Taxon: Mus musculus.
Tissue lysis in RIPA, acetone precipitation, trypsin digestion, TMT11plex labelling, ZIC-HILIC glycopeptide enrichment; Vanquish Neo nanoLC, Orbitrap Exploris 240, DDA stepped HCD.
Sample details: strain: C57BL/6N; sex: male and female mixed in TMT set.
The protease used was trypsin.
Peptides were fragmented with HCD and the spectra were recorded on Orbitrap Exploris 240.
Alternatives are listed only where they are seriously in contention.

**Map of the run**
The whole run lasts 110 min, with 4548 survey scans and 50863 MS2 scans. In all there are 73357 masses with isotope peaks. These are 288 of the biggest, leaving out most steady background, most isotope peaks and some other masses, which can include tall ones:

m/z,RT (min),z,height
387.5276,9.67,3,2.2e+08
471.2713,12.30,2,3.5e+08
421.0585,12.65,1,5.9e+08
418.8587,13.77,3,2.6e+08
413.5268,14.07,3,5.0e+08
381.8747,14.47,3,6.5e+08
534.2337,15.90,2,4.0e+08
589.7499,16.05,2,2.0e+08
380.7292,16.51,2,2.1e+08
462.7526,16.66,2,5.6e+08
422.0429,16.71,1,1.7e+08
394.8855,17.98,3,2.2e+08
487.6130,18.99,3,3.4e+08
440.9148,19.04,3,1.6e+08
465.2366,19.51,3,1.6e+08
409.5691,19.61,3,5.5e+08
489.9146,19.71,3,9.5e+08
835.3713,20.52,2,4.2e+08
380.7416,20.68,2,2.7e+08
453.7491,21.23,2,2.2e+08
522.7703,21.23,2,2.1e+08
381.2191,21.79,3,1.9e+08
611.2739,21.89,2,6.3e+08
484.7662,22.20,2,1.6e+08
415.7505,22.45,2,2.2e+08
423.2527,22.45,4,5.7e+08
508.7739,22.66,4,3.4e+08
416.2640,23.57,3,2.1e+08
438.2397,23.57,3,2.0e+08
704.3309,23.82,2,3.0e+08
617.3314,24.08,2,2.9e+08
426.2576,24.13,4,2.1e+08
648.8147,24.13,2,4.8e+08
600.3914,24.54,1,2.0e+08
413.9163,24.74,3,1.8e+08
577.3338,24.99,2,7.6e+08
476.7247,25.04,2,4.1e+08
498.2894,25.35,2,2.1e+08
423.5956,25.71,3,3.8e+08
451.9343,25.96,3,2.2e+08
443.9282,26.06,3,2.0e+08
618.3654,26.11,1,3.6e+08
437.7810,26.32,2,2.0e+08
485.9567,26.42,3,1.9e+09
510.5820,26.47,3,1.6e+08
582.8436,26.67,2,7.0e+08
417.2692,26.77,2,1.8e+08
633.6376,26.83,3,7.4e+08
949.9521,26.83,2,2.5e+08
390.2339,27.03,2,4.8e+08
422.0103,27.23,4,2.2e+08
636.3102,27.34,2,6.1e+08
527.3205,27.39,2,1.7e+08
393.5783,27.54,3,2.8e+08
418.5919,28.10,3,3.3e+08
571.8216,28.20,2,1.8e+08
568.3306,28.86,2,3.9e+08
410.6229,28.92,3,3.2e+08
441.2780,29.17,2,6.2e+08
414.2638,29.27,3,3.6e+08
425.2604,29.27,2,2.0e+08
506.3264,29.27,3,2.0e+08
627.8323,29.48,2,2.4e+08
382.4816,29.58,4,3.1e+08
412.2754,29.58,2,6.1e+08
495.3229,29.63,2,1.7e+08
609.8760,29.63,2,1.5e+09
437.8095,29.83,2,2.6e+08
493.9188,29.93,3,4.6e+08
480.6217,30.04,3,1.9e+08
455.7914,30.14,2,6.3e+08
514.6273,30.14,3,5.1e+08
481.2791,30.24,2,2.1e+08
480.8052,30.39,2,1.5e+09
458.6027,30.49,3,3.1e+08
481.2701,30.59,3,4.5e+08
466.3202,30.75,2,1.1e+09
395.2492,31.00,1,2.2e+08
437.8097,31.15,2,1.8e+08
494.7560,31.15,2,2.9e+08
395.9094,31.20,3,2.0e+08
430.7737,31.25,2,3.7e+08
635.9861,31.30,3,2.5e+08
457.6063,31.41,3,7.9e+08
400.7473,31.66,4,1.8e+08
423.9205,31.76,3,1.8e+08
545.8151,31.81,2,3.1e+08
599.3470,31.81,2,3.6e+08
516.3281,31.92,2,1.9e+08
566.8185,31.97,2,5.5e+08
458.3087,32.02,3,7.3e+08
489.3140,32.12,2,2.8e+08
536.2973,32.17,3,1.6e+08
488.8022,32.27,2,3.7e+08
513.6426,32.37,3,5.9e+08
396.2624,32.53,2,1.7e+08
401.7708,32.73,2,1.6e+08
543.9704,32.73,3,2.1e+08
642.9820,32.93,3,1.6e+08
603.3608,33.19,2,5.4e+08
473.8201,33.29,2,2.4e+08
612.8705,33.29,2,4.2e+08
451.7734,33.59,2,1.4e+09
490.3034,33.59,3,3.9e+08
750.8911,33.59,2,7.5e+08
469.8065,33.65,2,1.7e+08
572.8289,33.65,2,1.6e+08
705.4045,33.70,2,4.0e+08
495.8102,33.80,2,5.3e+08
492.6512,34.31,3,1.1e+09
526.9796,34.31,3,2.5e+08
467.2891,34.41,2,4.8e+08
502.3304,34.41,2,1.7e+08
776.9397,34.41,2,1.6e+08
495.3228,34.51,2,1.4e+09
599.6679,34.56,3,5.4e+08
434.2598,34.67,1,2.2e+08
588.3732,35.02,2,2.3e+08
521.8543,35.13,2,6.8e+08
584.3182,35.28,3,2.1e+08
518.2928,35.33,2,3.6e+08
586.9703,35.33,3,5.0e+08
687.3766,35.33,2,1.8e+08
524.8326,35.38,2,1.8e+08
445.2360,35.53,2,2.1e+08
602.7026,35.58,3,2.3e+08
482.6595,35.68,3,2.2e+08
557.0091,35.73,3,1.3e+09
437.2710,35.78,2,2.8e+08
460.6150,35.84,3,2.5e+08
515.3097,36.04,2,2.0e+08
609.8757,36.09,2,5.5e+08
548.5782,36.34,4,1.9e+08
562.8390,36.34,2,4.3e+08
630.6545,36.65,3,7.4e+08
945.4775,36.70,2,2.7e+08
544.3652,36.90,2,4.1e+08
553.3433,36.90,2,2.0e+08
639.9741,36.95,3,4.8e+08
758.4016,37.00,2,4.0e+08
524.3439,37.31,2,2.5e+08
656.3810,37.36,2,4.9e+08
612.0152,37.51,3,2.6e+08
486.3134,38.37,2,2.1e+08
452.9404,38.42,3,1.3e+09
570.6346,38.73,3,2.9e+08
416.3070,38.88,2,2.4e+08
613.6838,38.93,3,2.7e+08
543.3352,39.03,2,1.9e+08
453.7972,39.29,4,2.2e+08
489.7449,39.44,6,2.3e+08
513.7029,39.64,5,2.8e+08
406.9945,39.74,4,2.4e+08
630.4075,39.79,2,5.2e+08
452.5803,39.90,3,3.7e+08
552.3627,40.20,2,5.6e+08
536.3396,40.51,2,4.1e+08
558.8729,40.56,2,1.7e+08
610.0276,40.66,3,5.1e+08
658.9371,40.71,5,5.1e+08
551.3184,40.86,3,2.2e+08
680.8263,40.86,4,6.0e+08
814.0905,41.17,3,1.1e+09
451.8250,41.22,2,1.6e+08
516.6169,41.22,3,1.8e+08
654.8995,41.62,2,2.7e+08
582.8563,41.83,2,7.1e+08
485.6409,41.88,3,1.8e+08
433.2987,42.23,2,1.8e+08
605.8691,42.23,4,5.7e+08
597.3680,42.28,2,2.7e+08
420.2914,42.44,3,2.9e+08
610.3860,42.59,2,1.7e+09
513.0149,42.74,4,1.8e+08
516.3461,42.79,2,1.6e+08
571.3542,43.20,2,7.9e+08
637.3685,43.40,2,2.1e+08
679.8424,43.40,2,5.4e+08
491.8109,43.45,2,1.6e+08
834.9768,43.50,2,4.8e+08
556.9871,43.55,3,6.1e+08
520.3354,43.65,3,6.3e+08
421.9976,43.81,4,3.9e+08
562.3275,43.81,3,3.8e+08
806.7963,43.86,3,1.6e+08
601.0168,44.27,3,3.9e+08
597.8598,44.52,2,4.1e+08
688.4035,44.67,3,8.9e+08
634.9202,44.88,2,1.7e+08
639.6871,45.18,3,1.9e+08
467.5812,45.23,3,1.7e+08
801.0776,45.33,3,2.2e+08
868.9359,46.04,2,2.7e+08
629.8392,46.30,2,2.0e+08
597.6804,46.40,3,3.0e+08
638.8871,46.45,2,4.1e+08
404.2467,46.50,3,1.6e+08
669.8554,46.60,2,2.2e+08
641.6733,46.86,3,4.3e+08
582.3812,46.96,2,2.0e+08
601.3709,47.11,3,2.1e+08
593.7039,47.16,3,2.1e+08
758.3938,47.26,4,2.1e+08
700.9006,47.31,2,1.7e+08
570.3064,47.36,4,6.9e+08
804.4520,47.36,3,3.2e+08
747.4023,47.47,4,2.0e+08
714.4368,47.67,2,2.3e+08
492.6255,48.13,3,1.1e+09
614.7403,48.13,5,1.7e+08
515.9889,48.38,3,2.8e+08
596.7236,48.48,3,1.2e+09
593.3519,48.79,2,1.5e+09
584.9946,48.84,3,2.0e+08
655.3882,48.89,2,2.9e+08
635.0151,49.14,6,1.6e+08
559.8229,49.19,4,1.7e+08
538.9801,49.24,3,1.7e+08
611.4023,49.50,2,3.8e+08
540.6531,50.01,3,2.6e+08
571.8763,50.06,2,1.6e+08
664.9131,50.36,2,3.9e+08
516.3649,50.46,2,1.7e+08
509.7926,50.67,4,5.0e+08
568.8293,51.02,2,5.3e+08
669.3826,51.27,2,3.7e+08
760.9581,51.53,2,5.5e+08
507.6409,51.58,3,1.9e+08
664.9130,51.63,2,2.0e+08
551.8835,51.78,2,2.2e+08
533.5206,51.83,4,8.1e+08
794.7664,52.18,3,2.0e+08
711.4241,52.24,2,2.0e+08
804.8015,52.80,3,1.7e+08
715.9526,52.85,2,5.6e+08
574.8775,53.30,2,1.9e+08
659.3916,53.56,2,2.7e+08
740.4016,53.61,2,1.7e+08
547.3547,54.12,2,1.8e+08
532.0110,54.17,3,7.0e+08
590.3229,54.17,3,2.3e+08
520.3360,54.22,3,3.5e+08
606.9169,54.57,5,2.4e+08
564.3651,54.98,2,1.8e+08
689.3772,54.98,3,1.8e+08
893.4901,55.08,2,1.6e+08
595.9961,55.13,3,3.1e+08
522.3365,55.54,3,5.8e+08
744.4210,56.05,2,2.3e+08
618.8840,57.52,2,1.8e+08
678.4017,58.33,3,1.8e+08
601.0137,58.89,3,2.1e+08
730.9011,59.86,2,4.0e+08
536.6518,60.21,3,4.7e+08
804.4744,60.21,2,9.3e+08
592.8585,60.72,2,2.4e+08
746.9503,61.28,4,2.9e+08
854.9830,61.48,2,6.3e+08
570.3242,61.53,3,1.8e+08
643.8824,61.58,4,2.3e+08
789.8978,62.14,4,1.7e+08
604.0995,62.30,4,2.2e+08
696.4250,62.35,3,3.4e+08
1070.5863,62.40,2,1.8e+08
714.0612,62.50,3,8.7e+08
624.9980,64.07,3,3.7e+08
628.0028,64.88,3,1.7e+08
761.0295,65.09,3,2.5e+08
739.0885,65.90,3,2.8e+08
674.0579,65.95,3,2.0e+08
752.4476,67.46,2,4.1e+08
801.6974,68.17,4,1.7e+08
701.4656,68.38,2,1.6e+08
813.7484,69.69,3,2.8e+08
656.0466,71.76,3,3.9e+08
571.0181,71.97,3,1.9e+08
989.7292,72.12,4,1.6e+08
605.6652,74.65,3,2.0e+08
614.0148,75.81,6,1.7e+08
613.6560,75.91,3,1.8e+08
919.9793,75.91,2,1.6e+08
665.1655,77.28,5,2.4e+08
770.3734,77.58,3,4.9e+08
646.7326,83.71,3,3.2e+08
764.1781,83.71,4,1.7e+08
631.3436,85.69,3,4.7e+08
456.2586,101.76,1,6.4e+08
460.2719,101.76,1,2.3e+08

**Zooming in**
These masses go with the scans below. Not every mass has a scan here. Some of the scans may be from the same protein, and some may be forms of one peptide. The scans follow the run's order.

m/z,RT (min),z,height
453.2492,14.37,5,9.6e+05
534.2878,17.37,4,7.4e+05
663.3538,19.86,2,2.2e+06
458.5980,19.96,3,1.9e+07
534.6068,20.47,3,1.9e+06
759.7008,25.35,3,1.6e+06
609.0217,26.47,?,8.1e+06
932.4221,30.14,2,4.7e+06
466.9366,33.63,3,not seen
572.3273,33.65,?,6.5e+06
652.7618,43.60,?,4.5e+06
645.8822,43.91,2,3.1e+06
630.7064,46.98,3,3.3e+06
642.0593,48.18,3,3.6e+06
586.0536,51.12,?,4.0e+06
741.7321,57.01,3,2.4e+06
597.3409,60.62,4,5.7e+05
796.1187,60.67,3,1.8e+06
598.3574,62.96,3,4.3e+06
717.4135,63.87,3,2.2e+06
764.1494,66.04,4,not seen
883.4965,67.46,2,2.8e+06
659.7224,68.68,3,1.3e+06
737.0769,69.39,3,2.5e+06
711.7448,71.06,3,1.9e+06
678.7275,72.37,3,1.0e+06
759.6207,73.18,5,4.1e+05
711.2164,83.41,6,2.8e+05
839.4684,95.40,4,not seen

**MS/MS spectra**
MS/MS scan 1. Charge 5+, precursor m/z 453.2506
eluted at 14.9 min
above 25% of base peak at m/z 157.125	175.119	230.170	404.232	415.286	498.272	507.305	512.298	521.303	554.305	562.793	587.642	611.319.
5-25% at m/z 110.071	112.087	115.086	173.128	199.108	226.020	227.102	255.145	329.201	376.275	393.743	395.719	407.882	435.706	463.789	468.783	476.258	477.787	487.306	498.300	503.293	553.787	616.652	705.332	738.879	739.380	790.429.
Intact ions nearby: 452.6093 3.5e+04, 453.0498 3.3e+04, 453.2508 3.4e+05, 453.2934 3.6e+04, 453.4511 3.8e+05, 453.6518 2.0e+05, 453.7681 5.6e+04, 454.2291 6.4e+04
Ions assigned: y1 +R = 175.119, y5 = 554.305, y7++ +PR = 404.232, y9++ +ST = 498.272, y10++ +E = 562.793, y11++ +P = 611.319, y11+++ = 407.882, y14++ +PAS = 738.879, y17+++ +GAR = 587.642, y18+++ +S = 616.652, b2 +K[+229.1629]G = 415.286, b6++ = 393.743, b8++ +PA = 477.787, b9++ +S = 521.303, y2-NH3 = 255.145, y7-NH3 = 790.429, y7-NH3++ = 395.719, y10-H2O++ = 553.787, b8-H2O++ = 468.783, b9-H2O++ = 512.298, internal TP = 199.108, internal PE = 227.102, immonium R-NH3 = 112.087, intact tag = 230.170, y14++ isotope = 739.380
Peptide candidates:
  K[+229.1629]GSGARPASPESTPRPGQPR (prob. 98%)
From: Perilipin-1 (Plin1, Q8CGN5)

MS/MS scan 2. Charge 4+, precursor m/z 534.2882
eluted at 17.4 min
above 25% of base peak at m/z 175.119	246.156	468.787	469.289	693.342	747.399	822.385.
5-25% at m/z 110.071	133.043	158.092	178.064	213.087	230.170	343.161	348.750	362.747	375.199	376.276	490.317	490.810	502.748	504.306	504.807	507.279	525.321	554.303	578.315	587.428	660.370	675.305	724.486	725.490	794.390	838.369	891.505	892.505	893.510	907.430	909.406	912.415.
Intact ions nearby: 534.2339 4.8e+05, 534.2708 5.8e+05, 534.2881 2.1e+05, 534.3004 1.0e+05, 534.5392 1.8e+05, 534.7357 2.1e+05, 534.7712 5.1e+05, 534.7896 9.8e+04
Ions assigned: y1 +R = 175.119, y5 = 554.303, y1-NH3 = 158.092, intact tag = 230.170
Peptide candidates:
  [+229.1629]-GSGARPASPESTPRPGQPR (prob. 60%)
From: Perilipin-1 (Plin1, Q8CGN5), if the peptide is right

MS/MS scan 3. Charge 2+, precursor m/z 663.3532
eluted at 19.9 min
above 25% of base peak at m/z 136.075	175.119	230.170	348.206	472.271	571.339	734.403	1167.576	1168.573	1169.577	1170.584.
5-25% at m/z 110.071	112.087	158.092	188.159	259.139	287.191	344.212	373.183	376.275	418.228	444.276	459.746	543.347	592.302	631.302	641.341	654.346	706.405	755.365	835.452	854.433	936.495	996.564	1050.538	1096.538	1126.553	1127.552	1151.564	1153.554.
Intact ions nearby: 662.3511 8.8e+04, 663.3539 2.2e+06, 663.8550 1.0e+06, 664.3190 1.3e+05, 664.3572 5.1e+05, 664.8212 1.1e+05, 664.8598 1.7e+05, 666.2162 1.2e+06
Ions assigned: y1 +R = 175.119, y5 = 592.302, y6 +Y = 755.365, y7 +V = 854.433, b1 +[+229.1629]-G = 287.191, b2 +G = 344.212, b3 +Q = 472.271, b4 +V = 571.339, b5 +Y = 734.403, b6 +T = 835.452, b7 +T = 936.495, b8 +N = 1050.538, y1-NH3 = 158.092, y2-NH3 = 259.139, y3-NH3 = 373.183, a3 = 444.276, a4 = 543.347, a5 = 706.405, p-H2O++ = 654.346, immonium R-NH3 = 112.087, immonium Y = 136.075, intact tag = 230.170
Peptide candidates:
  [+229.1629]-GGQVYTTNTR (prob. 99%)
From: SEC24 homolog D, COPII coat complex component (Sec24d, Q6NXL1)

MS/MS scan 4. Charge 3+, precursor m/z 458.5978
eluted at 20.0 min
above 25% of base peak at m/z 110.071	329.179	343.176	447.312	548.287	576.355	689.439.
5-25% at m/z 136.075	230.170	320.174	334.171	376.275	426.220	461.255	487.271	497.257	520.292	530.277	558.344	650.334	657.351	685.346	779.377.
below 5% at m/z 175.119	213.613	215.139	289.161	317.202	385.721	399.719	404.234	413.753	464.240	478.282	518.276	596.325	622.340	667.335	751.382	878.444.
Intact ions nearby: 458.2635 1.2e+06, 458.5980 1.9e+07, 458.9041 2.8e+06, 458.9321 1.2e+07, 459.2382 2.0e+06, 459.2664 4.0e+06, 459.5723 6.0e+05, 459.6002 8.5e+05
Ions assigned: y1 +K[+229.1629] = 376.275, y2 +A = 447.312, y3 +E = 576.355, y4 +L = 689.439, y5++ +H = 413.753, b1 +[+229.1629]-S = 317.202, b2 +S = 404.234, b3 +G = 461.255, b4 +S = 548.287, b5 +H = 685.346, b5++ = 343.176, b6++ +L = 399.719, b7++ +E = 464.240, y3-H2O = 558.344, y8-H2O++ = 520.292, b4-H2O = 530.277, b5-H2O = 667.335, b5-H2O++ = 334.171, a5 = 657.351, immonium H = 110.071, intact tag = 230.170
Peptide candidates:
  [+229.1629]-SSGSHLEAK[+229.1629] (prob. 99%)
From: Voltage-gated monoatomic cation channel TMEM109 (Tmem109, Q3UBX0)

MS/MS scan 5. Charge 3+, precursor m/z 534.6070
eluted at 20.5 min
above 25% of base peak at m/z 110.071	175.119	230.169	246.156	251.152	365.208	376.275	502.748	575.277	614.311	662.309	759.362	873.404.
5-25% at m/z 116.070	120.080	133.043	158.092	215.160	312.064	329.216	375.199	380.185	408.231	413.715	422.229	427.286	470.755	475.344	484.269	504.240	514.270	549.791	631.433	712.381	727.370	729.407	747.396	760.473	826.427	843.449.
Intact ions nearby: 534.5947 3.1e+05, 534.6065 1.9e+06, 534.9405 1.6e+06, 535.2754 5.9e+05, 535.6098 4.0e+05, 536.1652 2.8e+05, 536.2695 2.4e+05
Ions assigned: y1 +R = 175.119, y3 +AE = 375.199, y4 +E = 504.240, y5 +A = 575.277, y6 +S = 662.309, y7 +P = 759.362, y7++ = 380.185, y8 +N = 873.404, b2++ +[+229.1629]-RD = 251.152, b4 +ID = 729.407, b4++ = 365.208, b5 +N = 843.449, b5++ = 422.229, b6++ +P = 470.755, b7++ +S = 514.270, b8++ +A = 549.791, b9++ +E = 614.311, y1-NH3 = 158.092, b2-NH3 = 484.269, b4-NH3 = 712.381, b5-NH3 = 826.427, b5-NH3++ = 413.715, intact tag = 230.169
Peptide candidates:
  [+229.1629]-RDIDNPSAEAER (prob. 99%)
From: Perilipin-1 (Plin1, Q8CGN5)

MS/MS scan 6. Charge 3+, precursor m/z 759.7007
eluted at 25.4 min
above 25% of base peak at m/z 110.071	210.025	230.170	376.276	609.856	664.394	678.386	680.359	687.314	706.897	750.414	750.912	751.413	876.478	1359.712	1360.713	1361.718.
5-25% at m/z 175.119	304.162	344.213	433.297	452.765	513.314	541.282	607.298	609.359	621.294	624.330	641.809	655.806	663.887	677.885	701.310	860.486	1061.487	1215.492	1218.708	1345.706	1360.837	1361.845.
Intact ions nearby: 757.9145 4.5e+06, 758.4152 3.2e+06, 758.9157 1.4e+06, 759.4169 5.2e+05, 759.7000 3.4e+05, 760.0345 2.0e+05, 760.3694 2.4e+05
Ions assigned: y1 +K[+229.1629] = 376.276, y4 +GC[+57.0215]S = 680.359, y6 +PV = 876.478, b5++ = 541.282, b6++ +C[+57.0215] = 621.294, b7++ +C[+57.0215] = 701.310, intact tag = 230.170
Peptide candidates:
  [+229.1629]-K[+229.1629]SC[+57.0215]C[+57.0215]SC[+57.0215]C[+57.0215]PVGC[+57.0215]SK[+229.1629] (prob. 90%)
From: Metallothionein-1 (Mt1, P02802)

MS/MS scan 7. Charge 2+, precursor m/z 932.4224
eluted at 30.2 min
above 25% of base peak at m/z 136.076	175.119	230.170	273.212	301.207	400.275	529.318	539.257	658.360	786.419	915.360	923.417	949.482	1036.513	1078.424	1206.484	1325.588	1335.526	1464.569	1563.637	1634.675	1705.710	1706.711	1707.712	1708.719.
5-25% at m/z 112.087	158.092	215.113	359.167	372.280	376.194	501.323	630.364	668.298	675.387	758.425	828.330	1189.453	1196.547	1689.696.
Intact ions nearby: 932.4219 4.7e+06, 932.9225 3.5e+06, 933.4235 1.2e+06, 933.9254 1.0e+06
Ions assigned: y1 +R = 175.119, y4 +GSG = 376.194, y15 = 1563.637, b1 +[+229.1629]-A = 301.207, y1-NH3 = 158.092, y2-NH3 = 215.113, y4-NH3 = 359.167, a1 = 273.212, p-H2O++ = 923.417, immonium R-NH3 = 112.087, intact tag = 230.170
Peptide candidates:
  [+229.1629]-AGDGNC[+57.0215]NMEGRPGSGR (prob. 60%)
From: Polyhomeotic-like 2 (Drosophila) (Phc2, B2KFW6), if the peptide is right

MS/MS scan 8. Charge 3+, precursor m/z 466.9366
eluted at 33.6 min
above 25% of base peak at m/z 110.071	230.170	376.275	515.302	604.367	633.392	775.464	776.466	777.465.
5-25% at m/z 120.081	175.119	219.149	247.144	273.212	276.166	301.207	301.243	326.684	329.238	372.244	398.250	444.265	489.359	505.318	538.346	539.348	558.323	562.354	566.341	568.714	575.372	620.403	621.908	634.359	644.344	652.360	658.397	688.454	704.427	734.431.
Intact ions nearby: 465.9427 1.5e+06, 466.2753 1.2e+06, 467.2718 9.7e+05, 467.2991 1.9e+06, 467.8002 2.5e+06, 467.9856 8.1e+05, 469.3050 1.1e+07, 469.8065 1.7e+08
Ions assigned: y1 +K[+229.1629] = 376.275, y2 +E = 505.318, y3 +E = 634.359, b3 +[+229.1629]-GLD = 515.302, b4 +H = 652.360, b4++ = 326.684, immonium H = 110.071, intact tag = 230.170
Peptide candidates:
  [+229.1629]-GLDHLEEK[+229.1629] (prob. 75%)
From: Perilipin-1 (Plin1, Q8CGN5), if the peptide is right

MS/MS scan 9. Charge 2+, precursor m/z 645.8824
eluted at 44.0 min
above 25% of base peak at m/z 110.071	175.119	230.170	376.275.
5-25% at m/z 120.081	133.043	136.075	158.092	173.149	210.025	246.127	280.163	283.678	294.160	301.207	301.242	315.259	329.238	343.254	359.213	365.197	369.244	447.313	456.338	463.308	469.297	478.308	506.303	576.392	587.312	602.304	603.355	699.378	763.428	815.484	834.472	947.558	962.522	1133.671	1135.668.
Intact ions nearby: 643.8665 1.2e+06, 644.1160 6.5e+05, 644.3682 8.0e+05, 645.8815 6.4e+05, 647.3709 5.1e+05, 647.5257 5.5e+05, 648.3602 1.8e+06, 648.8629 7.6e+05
Ions assigned: y1 +R = 175.119, y9 = 962.522, b1 +[+229.1629]-V = 329.238, b6 = 815.484, y1-NH3 = 158.092, a1 = 301.242, intact tag = 230.170
Peptide candidates:
  [+229.1629]-VSTLANTLSR (prob. 90%)
From: Perilipin-1 (Plin1, Q8CGN5)

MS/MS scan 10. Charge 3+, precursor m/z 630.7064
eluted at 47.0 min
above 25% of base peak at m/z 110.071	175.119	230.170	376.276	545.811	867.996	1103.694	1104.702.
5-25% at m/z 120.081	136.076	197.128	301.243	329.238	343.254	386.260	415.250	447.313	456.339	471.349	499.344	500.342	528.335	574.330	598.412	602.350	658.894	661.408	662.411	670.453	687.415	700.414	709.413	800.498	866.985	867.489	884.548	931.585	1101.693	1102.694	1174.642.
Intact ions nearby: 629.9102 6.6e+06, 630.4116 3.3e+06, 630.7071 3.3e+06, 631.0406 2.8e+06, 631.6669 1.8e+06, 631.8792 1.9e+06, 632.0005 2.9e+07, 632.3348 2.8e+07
Ions assigned: y1 +R = 175.119, y5 = 574.330, y6 +L = 687.415, y7 +I = 800.498, y11 = 1174.642, b6++ = 545.811, b7++ +I = 602.350, b8++ +L = 658.894, b9++ +T = 709.413, b9-H2O++ = 700.414, intact tag = 230.170
Peptide candidates:
  [+229.1629]-K[+229.1629]ETSADILTQIGR (prob. 99%)
From: Voltage-gated monoatomic cation channel TMEM109 (Tmem109, Q3UBX0)

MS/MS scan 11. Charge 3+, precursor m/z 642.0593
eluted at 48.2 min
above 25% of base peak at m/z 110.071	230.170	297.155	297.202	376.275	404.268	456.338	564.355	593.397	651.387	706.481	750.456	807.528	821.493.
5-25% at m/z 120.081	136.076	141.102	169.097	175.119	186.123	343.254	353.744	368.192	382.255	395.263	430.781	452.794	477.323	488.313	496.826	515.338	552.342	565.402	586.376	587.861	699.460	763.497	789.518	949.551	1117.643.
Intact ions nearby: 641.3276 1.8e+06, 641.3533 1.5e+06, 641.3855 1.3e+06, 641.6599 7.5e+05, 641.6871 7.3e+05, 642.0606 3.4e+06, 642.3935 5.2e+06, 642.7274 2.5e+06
Ions assigned: y1 +K[+229.1629] = 376.275, y2 +T = 477.323, y3 +S = 564.355, y4 +S = 651.387, y5 +V = 750.456, y6 +A = 821.493, y7 +Q = 949.551, y9 +PA = 1117.643, b1 +[+229.1629]-I = 343.254, b2 +L = 456.338, b3 +H = 593.397, b3++ = 297.202, b4 +L = 706.481, b4++ = 353.744, b5 +T = 807.528, b5++ = 404.268, b6++ +P = 452.794, b7++ +A = 488.313, b8++ +Q = 552.342, b9++ +A = 587.861, b5-H2O = 789.518, b5-H2O++ = 395.263, a3 = 565.402, internal PA-CO = 141.102, internal PA = 169.097, internal PAQ = 297.155, internal PAQA = 368.192, immonium H = 110.071, intact tag = 230.170
Peptide candidates:
  [+229.1629]-ILHLTPAQAVSSTK[+229.1629] (prob. 99%)
From: Perilipin-1 (Plin1, Q8CGN5)

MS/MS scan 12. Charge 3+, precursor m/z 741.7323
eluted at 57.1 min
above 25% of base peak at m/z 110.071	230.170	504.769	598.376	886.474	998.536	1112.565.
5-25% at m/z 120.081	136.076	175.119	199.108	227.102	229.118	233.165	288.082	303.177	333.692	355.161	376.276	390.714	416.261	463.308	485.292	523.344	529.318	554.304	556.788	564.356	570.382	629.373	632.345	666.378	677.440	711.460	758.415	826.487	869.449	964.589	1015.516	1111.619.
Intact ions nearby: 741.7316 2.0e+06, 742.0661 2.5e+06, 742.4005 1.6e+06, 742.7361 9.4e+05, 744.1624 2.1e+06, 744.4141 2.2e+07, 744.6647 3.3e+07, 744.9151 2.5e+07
Ions assigned: y1 +R = 175.119, y2 +Q = 303.177, y3 +L = 416.261, y5 +NV = 629.373, y6 +E = 758.415, y7 +Q = 886.474, y8 +E = 1015.516, y9 +P = 1112.565, y9++ = 556.788, b3 +[+229.1629]-GPT = 485.292, b4 +L = 598.376, b5 +L = 711.460, b6 +D = 826.487, b8 +GD = 998.536, b9 +L = 1111.619, y7-NH3 = 869.449, a4 = 570.382, internal PT = 199.108, internal PE = 227.102, internal LD = 229.118, internal DGD = 288.082, internal PEQ = 355.161, intact tag = 230.170
Peptide candidates:
  [+229.1629]-GPTLLDGDLPEQENVLQR (prob. 99%)
From: Perilipin-1 (Plin1, Q8CGN5)

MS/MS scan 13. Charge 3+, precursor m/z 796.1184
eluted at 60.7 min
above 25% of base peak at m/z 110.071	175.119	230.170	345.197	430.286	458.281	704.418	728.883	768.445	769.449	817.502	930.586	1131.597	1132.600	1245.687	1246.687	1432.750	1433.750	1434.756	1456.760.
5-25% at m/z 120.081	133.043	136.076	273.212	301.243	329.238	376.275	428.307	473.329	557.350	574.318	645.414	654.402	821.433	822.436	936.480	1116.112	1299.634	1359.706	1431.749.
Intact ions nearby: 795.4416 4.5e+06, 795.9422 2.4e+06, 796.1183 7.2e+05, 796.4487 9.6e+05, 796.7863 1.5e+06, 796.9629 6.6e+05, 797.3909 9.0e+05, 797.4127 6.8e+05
Ions assigned: y1 +R = 175.119, y9++ = 574.318, y11 +PD = 1359.706, y12 +P = 1456.760, y12++ = 728.883, b1 +[+229.1629]-V = 329.238, b2 +V = 428.307, b3 +E = 557.350, b4 +F = 704.418, b5 +L = 817.502, b6 +L = 930.586, a1 = 301.243, immonium F = 120.081, intact tag = 230.170
Peptide candidates:
  [+229.1629]-VVEFLLPPDK[+229.1629]ESAPSSGR (prob. 99%)
From: Perilipin-1 (Plin1, Q8CGN5)
Probably co-isolated: [+229.1629]-DIPVNPLC[+57.0215]IYR [z=2] - b2 = 458.281, b4 = 654.402, b5 = 768.445, y6 = 821.433, y9 = 1131.597

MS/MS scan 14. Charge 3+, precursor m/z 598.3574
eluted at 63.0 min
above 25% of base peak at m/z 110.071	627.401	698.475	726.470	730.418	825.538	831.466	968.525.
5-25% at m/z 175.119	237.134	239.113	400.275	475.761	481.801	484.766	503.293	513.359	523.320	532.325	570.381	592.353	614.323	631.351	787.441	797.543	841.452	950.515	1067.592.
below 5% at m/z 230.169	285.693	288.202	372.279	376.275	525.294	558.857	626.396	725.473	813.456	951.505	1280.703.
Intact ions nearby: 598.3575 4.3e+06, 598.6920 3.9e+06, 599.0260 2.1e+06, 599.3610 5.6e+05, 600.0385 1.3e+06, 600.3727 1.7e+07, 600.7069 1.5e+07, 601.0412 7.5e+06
Ions assigned: y1 +R = 175.119, y2 +L = 288.202, y4 +NT = 503.293, y5 +Q = 631.351, y6 +V = 730.418, y7 +T = 831.466, y8 +H = 968.525, y8++ = 484.766, y9 +V = 1067.592, y12 +GGV = 1280.703, b2 +[+229.1629]-GL = 400.275, b3 +L = 513.359, b4 +G = 570.381, b5 +G = 627.401, b6 +V = 726.470, b7 +V = 825.538, b8++ +H = 481.801, b9++ +T = 532.325, y5-NH3 = 614.323, y7-H2O = 813.456, y8-H2O = 950.515, y8-NH3 = 951.505, y8-H2O++ = 475.761, y9-H2O++ = 525.294, b9-H2O++ = 523.320, a2 = 372.279, a6 = 698.475, a7 = 797.543, p-H2O+++ = 592.353, internal VH = 237.134, internal HT = 239.113, immonium H = 110.071, intact tag = 230.169
Peptide candidates:
  [+229.1629]-GLLGGVVHTVQNTLR (prob. 99%)
From: Perilipin-1 (Plin1, Q8CGN5)

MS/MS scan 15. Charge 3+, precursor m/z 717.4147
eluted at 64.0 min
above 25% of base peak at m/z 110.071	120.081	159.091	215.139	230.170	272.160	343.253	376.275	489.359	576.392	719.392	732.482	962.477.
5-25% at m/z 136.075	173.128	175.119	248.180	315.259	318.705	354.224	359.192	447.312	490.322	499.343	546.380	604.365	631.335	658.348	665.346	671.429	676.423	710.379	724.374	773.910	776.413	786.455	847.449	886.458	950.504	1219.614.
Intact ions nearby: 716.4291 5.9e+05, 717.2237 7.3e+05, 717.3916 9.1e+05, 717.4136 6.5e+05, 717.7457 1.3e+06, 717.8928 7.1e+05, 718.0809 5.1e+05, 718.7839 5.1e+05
Ions assigned: none made
Peptide candidates: unidentified

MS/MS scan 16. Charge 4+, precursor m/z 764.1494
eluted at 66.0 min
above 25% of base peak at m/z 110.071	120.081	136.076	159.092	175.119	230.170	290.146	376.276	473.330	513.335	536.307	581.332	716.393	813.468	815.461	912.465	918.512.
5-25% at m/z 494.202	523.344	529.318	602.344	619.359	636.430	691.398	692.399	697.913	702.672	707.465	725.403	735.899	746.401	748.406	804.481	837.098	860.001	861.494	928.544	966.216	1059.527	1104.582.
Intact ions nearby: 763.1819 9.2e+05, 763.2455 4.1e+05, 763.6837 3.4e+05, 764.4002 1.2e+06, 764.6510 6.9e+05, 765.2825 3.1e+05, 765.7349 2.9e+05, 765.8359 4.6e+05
Ions assigned: y1 +K[+229.1629] = 376.276, y2 +H = 513.335, y8++ = 581.332, y11++ +PPD = 735.899, b4 = 748.406, b5 +L = 861.494, b6 +G = 918.512, b7 +W = 1104.582, y17-H2O++ = 1059.527, immonium H = 110.071, immonium F = 120.081, immonium Y = 136.076, immonium W = 159.092, intact tag = 230.170
Peptide candidates:
  [+229.1629]-ELEFLGWYTTGGPPDPSDIHVHK[+229.1629] (prob. 90%)
From: COP9 signalosome complex subunit 6 (Cops6, O88545)

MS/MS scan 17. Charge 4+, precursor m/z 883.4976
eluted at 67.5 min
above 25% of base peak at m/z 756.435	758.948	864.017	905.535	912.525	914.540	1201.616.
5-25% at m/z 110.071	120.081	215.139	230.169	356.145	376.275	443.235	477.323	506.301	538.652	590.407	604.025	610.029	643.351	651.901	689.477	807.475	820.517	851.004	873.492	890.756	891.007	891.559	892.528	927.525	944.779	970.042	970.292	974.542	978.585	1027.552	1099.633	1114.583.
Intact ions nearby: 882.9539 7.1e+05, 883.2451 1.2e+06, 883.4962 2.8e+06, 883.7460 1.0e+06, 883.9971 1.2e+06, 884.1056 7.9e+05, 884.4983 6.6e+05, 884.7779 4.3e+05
Ions assigned: none made
Peptide candidates: no peptide assigned

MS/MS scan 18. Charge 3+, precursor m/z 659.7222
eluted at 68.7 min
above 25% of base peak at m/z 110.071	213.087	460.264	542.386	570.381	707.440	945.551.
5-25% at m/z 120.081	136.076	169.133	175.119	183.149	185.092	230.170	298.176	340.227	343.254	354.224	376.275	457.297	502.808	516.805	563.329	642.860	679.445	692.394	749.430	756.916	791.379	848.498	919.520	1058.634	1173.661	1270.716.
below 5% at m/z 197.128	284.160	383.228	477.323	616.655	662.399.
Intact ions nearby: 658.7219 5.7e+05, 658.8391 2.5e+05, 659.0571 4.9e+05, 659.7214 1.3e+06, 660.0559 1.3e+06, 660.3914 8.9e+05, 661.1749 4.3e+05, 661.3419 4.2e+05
Ions assigned: y1 +R = 175.119, y5 = 563.329, y6 +V = 662.399, y7 +S = 749.430, y8 +V = 848.498, y9 +P = 945.551, y10 +I = 1058.634, y11 +D = 1173.661, y12 +P = 1270.716, b1 +[+229.1629]-I = 343.254, b3 +GG = 457.297, b4 +L = 570.381, b5 +H = 707.440, b5++ = 354.224, b7 +PD = 919.520, b7++ = 460.264, b8++ +I = 516.805, a4 = 542.386, a5 = 679.445, internal PV-CO = 169.133, internal PD-CO = 185.092, internal PV = 197.128, internal PD = 213.087, internal PVS = 284.160, internal PVSV = 383.228, immonium H = 110.071, immonium F = 120.081, intact tag = 230.170
Peptide candidates:
  [+229.1629]-IGGLHPDIPVSVIFGAR (prob. 99%)
From: 1-acylglycerol-3-phosphate O-acyltransferase ABHD5 (Abhd5, Q9DBL9)

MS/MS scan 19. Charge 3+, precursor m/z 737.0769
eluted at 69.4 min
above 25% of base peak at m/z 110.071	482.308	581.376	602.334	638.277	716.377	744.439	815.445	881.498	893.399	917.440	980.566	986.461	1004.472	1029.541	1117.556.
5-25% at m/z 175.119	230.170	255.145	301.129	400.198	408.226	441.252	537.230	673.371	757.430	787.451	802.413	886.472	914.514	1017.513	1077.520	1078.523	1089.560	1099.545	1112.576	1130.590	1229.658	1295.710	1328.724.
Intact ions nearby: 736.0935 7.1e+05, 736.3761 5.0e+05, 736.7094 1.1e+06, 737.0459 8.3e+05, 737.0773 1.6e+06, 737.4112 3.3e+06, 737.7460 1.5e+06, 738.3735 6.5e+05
Ions assigned: y1 +R = 175.119, y4 +PLP = 482.308, y5 +V = 581.376, y6 +Y = 744.439, y7 +H = 881.498, y7++ = 441.252, y8 +V = 980.566, y11 +DTV = 1295.710, b4 = 602.334, b5 +N = 716.377, b6 +V = 815.445, b7 +V = 914.514, b8 +D = 1029.541, b9 +T = 1130.590, b10 +V = 1229.658, b11 +V = 1328.724, y2-NH3 = 255.145, b9-H2O = 1112.576, a6 = 787.451, internal HY = 301.129, internal VHY = 400.198, immonium H = 110.071, intact tag = 230.170
Peptide candidates:
  [+229.1629]-GVTDNVVDTVVHYVPLPR (prob. 99%)
From: Perilipin-1 (Plin1, Q8CGN5)

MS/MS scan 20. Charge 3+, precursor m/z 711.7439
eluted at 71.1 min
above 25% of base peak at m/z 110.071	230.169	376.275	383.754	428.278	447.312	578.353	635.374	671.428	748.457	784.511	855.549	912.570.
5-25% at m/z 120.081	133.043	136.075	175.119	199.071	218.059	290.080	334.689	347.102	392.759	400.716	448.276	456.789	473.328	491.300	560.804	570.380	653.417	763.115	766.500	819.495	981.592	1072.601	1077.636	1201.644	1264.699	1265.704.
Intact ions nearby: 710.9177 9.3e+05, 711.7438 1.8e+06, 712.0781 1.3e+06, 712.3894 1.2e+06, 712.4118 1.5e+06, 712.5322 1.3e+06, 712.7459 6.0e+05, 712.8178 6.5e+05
Ions assigned: y1 +K[+229.1629] = 376.275, y2 +A = 447.312, y3 +M = 578.353, y4 +G = 635.374, y5 +L = 748.457, y6 +A = 819.495, b4 = 570.380, b5 +T = 671.428, b6 +L = 784.511, b7 +A = 855.549, b8 +G = 912.570, b9 +C[+57.0215] = 1072.601, b10 +E = 1201.644, b5-H2O = 653.417, b6-H2O = 766.500, internal GC[+57.0215] = 218.059, internal C[+57.0215]E = 290.080, internal GC[+57.0215]E = 347.102, immonium C(cam) = 133.043, intact tag = 230.169
Peptide candidates:
  [+229.1629]-VLGATLAGC[+57.0215]ELALGMAK[+229.1629] (prob. 99%)
From: Perilipin-1 (Plin1, Q8CGN5)

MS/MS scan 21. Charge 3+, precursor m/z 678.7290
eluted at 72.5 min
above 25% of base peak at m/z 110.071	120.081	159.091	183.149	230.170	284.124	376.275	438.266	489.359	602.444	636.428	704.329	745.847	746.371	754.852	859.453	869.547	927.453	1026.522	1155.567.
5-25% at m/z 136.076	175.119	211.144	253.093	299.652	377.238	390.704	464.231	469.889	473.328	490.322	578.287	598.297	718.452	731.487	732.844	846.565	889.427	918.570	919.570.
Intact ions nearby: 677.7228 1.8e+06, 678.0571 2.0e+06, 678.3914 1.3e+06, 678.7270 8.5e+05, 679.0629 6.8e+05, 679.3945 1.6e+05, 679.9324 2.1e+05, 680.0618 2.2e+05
Ions assigned: y1 +K[+229.1629] = 376.275, y2 +L = 489.359, y3 +F = 636.428, y5 +PL = 846.565, b4 = 746.371, b5 +I = 859.453, immonium F = 120.081, intact tag = 230.170
Peptide candidates:
  [+229.1629]-QVC[+57.0215]EIIESPLFLK[+229.1629] (prob. 99%)
From: COP9 signalosome complex subunit 6 (Cops6, O88545)

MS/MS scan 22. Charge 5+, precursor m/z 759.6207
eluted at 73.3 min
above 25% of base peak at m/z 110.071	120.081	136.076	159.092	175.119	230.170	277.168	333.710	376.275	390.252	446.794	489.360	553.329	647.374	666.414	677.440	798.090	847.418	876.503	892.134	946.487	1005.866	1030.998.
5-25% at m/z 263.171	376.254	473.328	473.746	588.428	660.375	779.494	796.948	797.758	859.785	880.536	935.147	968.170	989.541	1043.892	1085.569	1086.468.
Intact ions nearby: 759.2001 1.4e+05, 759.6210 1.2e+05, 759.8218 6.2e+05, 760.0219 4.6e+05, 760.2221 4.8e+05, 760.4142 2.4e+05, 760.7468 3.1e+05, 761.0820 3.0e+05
Ions assigned: y1 +R = 175.119, y7 = 880.536, y10++ +QER = 647.374, y13++ +LAD = 796.948, y20+++ = 797.758, y21+++ +W = 859.785, y22+++ +P = 892.134, y23+++ +E = 935.147, y24+++ +V = 968.170, y25+++ +L = 1005.866, b3 +[+229.1629]-VSH = 553.329, b3++ = 277.168, b4 +L = 666.414, b4++ = 333.710, b5 +I = 779.494, b5++ = 390.252, b6++ +L = 446.794, y18-NH3++ = 1085.569, immonium H = 110.071, immonium F = 120.081, immonium W = 159.092, intact tag = 230.170, y20+++ isotope = 798.090
Peptide candidates:
  [+229.1629]-VSHLILVEPWGFPERPDLADQERPIPVWIR (prob. 90%)
From: 1-acylglycerol-3-phosphate O-acyltransferase ABHD5 (Abhd5, Q9DBL9)

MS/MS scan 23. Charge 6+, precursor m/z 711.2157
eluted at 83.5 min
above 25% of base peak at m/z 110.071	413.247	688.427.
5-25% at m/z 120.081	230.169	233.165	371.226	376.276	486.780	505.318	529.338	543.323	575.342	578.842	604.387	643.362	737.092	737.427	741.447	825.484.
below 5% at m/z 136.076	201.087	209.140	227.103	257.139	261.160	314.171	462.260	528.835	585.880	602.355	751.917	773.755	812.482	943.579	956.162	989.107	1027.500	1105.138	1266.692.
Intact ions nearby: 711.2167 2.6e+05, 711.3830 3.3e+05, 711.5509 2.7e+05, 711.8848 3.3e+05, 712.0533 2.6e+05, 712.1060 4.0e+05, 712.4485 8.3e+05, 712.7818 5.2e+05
Ions assigned: y1 +K[+229.1629] = 376.276, y2 +E = 505.318, y3 +V = 604.387, y4 +H = 741.447, y4++ = 371.226, y5 +A = 812.482, y9 = 1266.692, y15++ = 1105.138, y15+++ = 737.092, b2 +[+229.1629]-MT = 462.260, b3 +L = 575.342, b4 +L = 688.427, b5 +H = 825.484, b5++ = 413.247, b6++ +F = 486.780, b7++ +L = 543.323, b8++ +A = 578.842, b9++ +E = 643.362, b15++ = 1027.500, internal AE = 201.087, internal PE = 227.103, internal FL-CO = 233.165, internal FL = 261.160, internal LAE = 314.171, internal PEVLK[+229.1629]F = 943.579, immonium H = 110.071, immonium F = 120.081, intact tag = 230.169, y15+++ isotope = 737.427
Peptide candidates:
  [+229.1629]-MTLLHFLAELC[+57.0215]ENDHPEVLK[+229.1629]FPDELAHVEK[+229.1629] (prob. 99%)
From: Protein diaphanous homolog 1 (Diaph1, O08808)

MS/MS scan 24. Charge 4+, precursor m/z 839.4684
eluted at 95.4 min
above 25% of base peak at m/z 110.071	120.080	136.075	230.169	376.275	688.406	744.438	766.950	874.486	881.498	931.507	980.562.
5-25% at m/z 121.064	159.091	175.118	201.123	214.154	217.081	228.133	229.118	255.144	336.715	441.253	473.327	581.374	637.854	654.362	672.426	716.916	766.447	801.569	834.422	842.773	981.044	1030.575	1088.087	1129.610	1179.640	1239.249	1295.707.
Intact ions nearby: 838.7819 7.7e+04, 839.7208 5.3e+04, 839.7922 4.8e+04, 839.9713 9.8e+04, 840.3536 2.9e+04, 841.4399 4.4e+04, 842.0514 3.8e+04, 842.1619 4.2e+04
Compared with scan 19, the neutral mass is about 1145.64 Da heavier. Recurring here: that scan's y1, y5, y6, y7, y7++, y8 and y11.
Ions assigned: y1 +R = 175.118, y5 = 581.374, y6 +Y = 744.438, y7 +H = 881.498, y7++ = 441.253, y8 +V = 980.562, y11 +DTV = 1295.707, b6 = 834.422, b9++ +ALK[+229.1629] = 688.406, b10++ +G = 716.916, b11++ +V = 766.447, b13++ +TD = 874.486, b14++ +N = 931.507, b15++ +V = 981.044, b16++ +V = 1030.575, b17++ +D = 1088.087, y2-NH3 = 255.144, b18-H2O++ = 1129.610, b19-NH3++ = 1179.640, internal SL = 201.123, internal TD = 217.081, immonium H = 110.071, immonium Y = 136.075, intact tag = 230.169, b11++ isotope = 766.950
Peptide candidates:
  [+229.1629]-AMSLSDALK[+229.1629]GVTDNVVDTVVHYVPLPR (prob. 99%)
From: Perilipin-1 (Plin1, Q8CGN5)

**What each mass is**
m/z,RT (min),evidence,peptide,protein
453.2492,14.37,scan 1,K[+229.1629]GSGARPASPESTPRPGQPR,Plin1
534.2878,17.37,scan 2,[+229.1629]-GSGARPASPESTPRPGQPR (uncertain),"Plin1, if the peptide is right"
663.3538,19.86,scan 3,[+229.1629]-GGQVYTTNTR,Sec24d
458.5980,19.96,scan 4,[+229.1629]-SSGSHLEAK[+229.1629],Tmem109
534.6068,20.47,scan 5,[+229.1629]-RDIDNPSAEAER,Plin1
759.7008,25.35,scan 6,[+229.1629]-K[+229.1629]SC[+57.0215]C[+57.0215]SC[+57.0215]C[+57.0215]PVGC[+57.0215]SK[+229.1629],Mt1
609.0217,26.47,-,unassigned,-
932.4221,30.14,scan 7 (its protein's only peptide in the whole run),[+229.1629]-AGDGNC[+57.0215]NMEGRPGSGR (uncertain),"Phc2, if the peptide is right (rests on one peptide)"
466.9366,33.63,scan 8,[+229.1629]-GLDHLEEK[+229.1629] (uncertain),"Plin1, if the peptide is right"
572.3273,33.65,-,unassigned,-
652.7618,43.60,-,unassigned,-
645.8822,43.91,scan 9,[+229.1629]-VSTLANTLSR,Plin1
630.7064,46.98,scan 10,[+229.1629]-K[+229.1629]ETSADILTQIGR,Tmem109
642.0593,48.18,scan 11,[+229.1629]-ILHLTPAQAVSSTK[+229.1629],Plin1
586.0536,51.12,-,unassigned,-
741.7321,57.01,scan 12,[+229.1629]-GPTLLDGDLPEQENVLQR,Plin1
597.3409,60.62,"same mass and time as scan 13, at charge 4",[+229.1629]-VVEFLLPPDK[+229.1629]ESAPSSGR,Plin1
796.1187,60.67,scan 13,[+229.1629]-VVEFLLPPDK[+229.1629]ESAPSSGR,Plin1
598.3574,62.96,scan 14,[+229.1629]-GLLGGVVHTVQNTLR,Plin1
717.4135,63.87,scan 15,unassigned,-
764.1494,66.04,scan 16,[+229.1629]-ELEFLGWYTTGGPPDPSDIHVHK[+229.1629],Cops6
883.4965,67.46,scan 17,unassigned,-
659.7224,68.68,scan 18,[+229.1629]-IGGLHPDIPVSVIFGAR,Abhd5
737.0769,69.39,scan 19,[+229.1629]-GVTDNVVDTVVHYVPLPR,Plin1
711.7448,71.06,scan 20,[+229.1629]-VLGATLAGC[+57.0215]ELALGMAK[+229.1629],Plin1
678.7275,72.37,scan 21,[+229.1629]-QVC[+57.0215]EIIESPLFLK[+229.1629],Cops6
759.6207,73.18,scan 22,[+229.1629]-VSHLILVEPWGFPERPDLADQERPIPVWIR,Abhd5
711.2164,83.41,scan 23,[+229.1629]-MTLLHFLAELC[+57.0215]ENDHPEVLK[+229.1629]FPDELAHVEK[+229.1629],Diaph1
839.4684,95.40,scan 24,[+229.1629]-AMSLSDALK[+229.1629]GVTDNVVDTVVHYVPLPR,Plin1

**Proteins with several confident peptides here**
- Scans 1, 5, 9, 11, 12, 13, 14, 19, 20 and 24: 10 peptides of Perilipin-1 (Plin1, Q8CGN5). These scans cover residues 6-23, 142-158, 187-204, 221-230, 332-346, 366-379, 382-408 and 419-450 of its 517 residues. Scans 2 and 8 may belong here too.
- Scans 4 and 10: 2 peptides of Voltage-gated monoatomic cation channel TMEM109 (Tmem109, Q3UBX0). These scans cover residues 47-59 and 207-215 of its 243 residues.
- Scans 16 and 21: 2 peptides of COP9 signalosome complex subunit 6 (Cops6, O88545). These scans cover residues 115-150 of its 324 residues.
- Scans 18 and 22: 2 peptides of 1-acylglycerol-3-phosphate O-acyltransferase ABHD5 (Abhd5, Q9DBL9). These scans cover residues 172-201 and 283-299 of its 351 residues.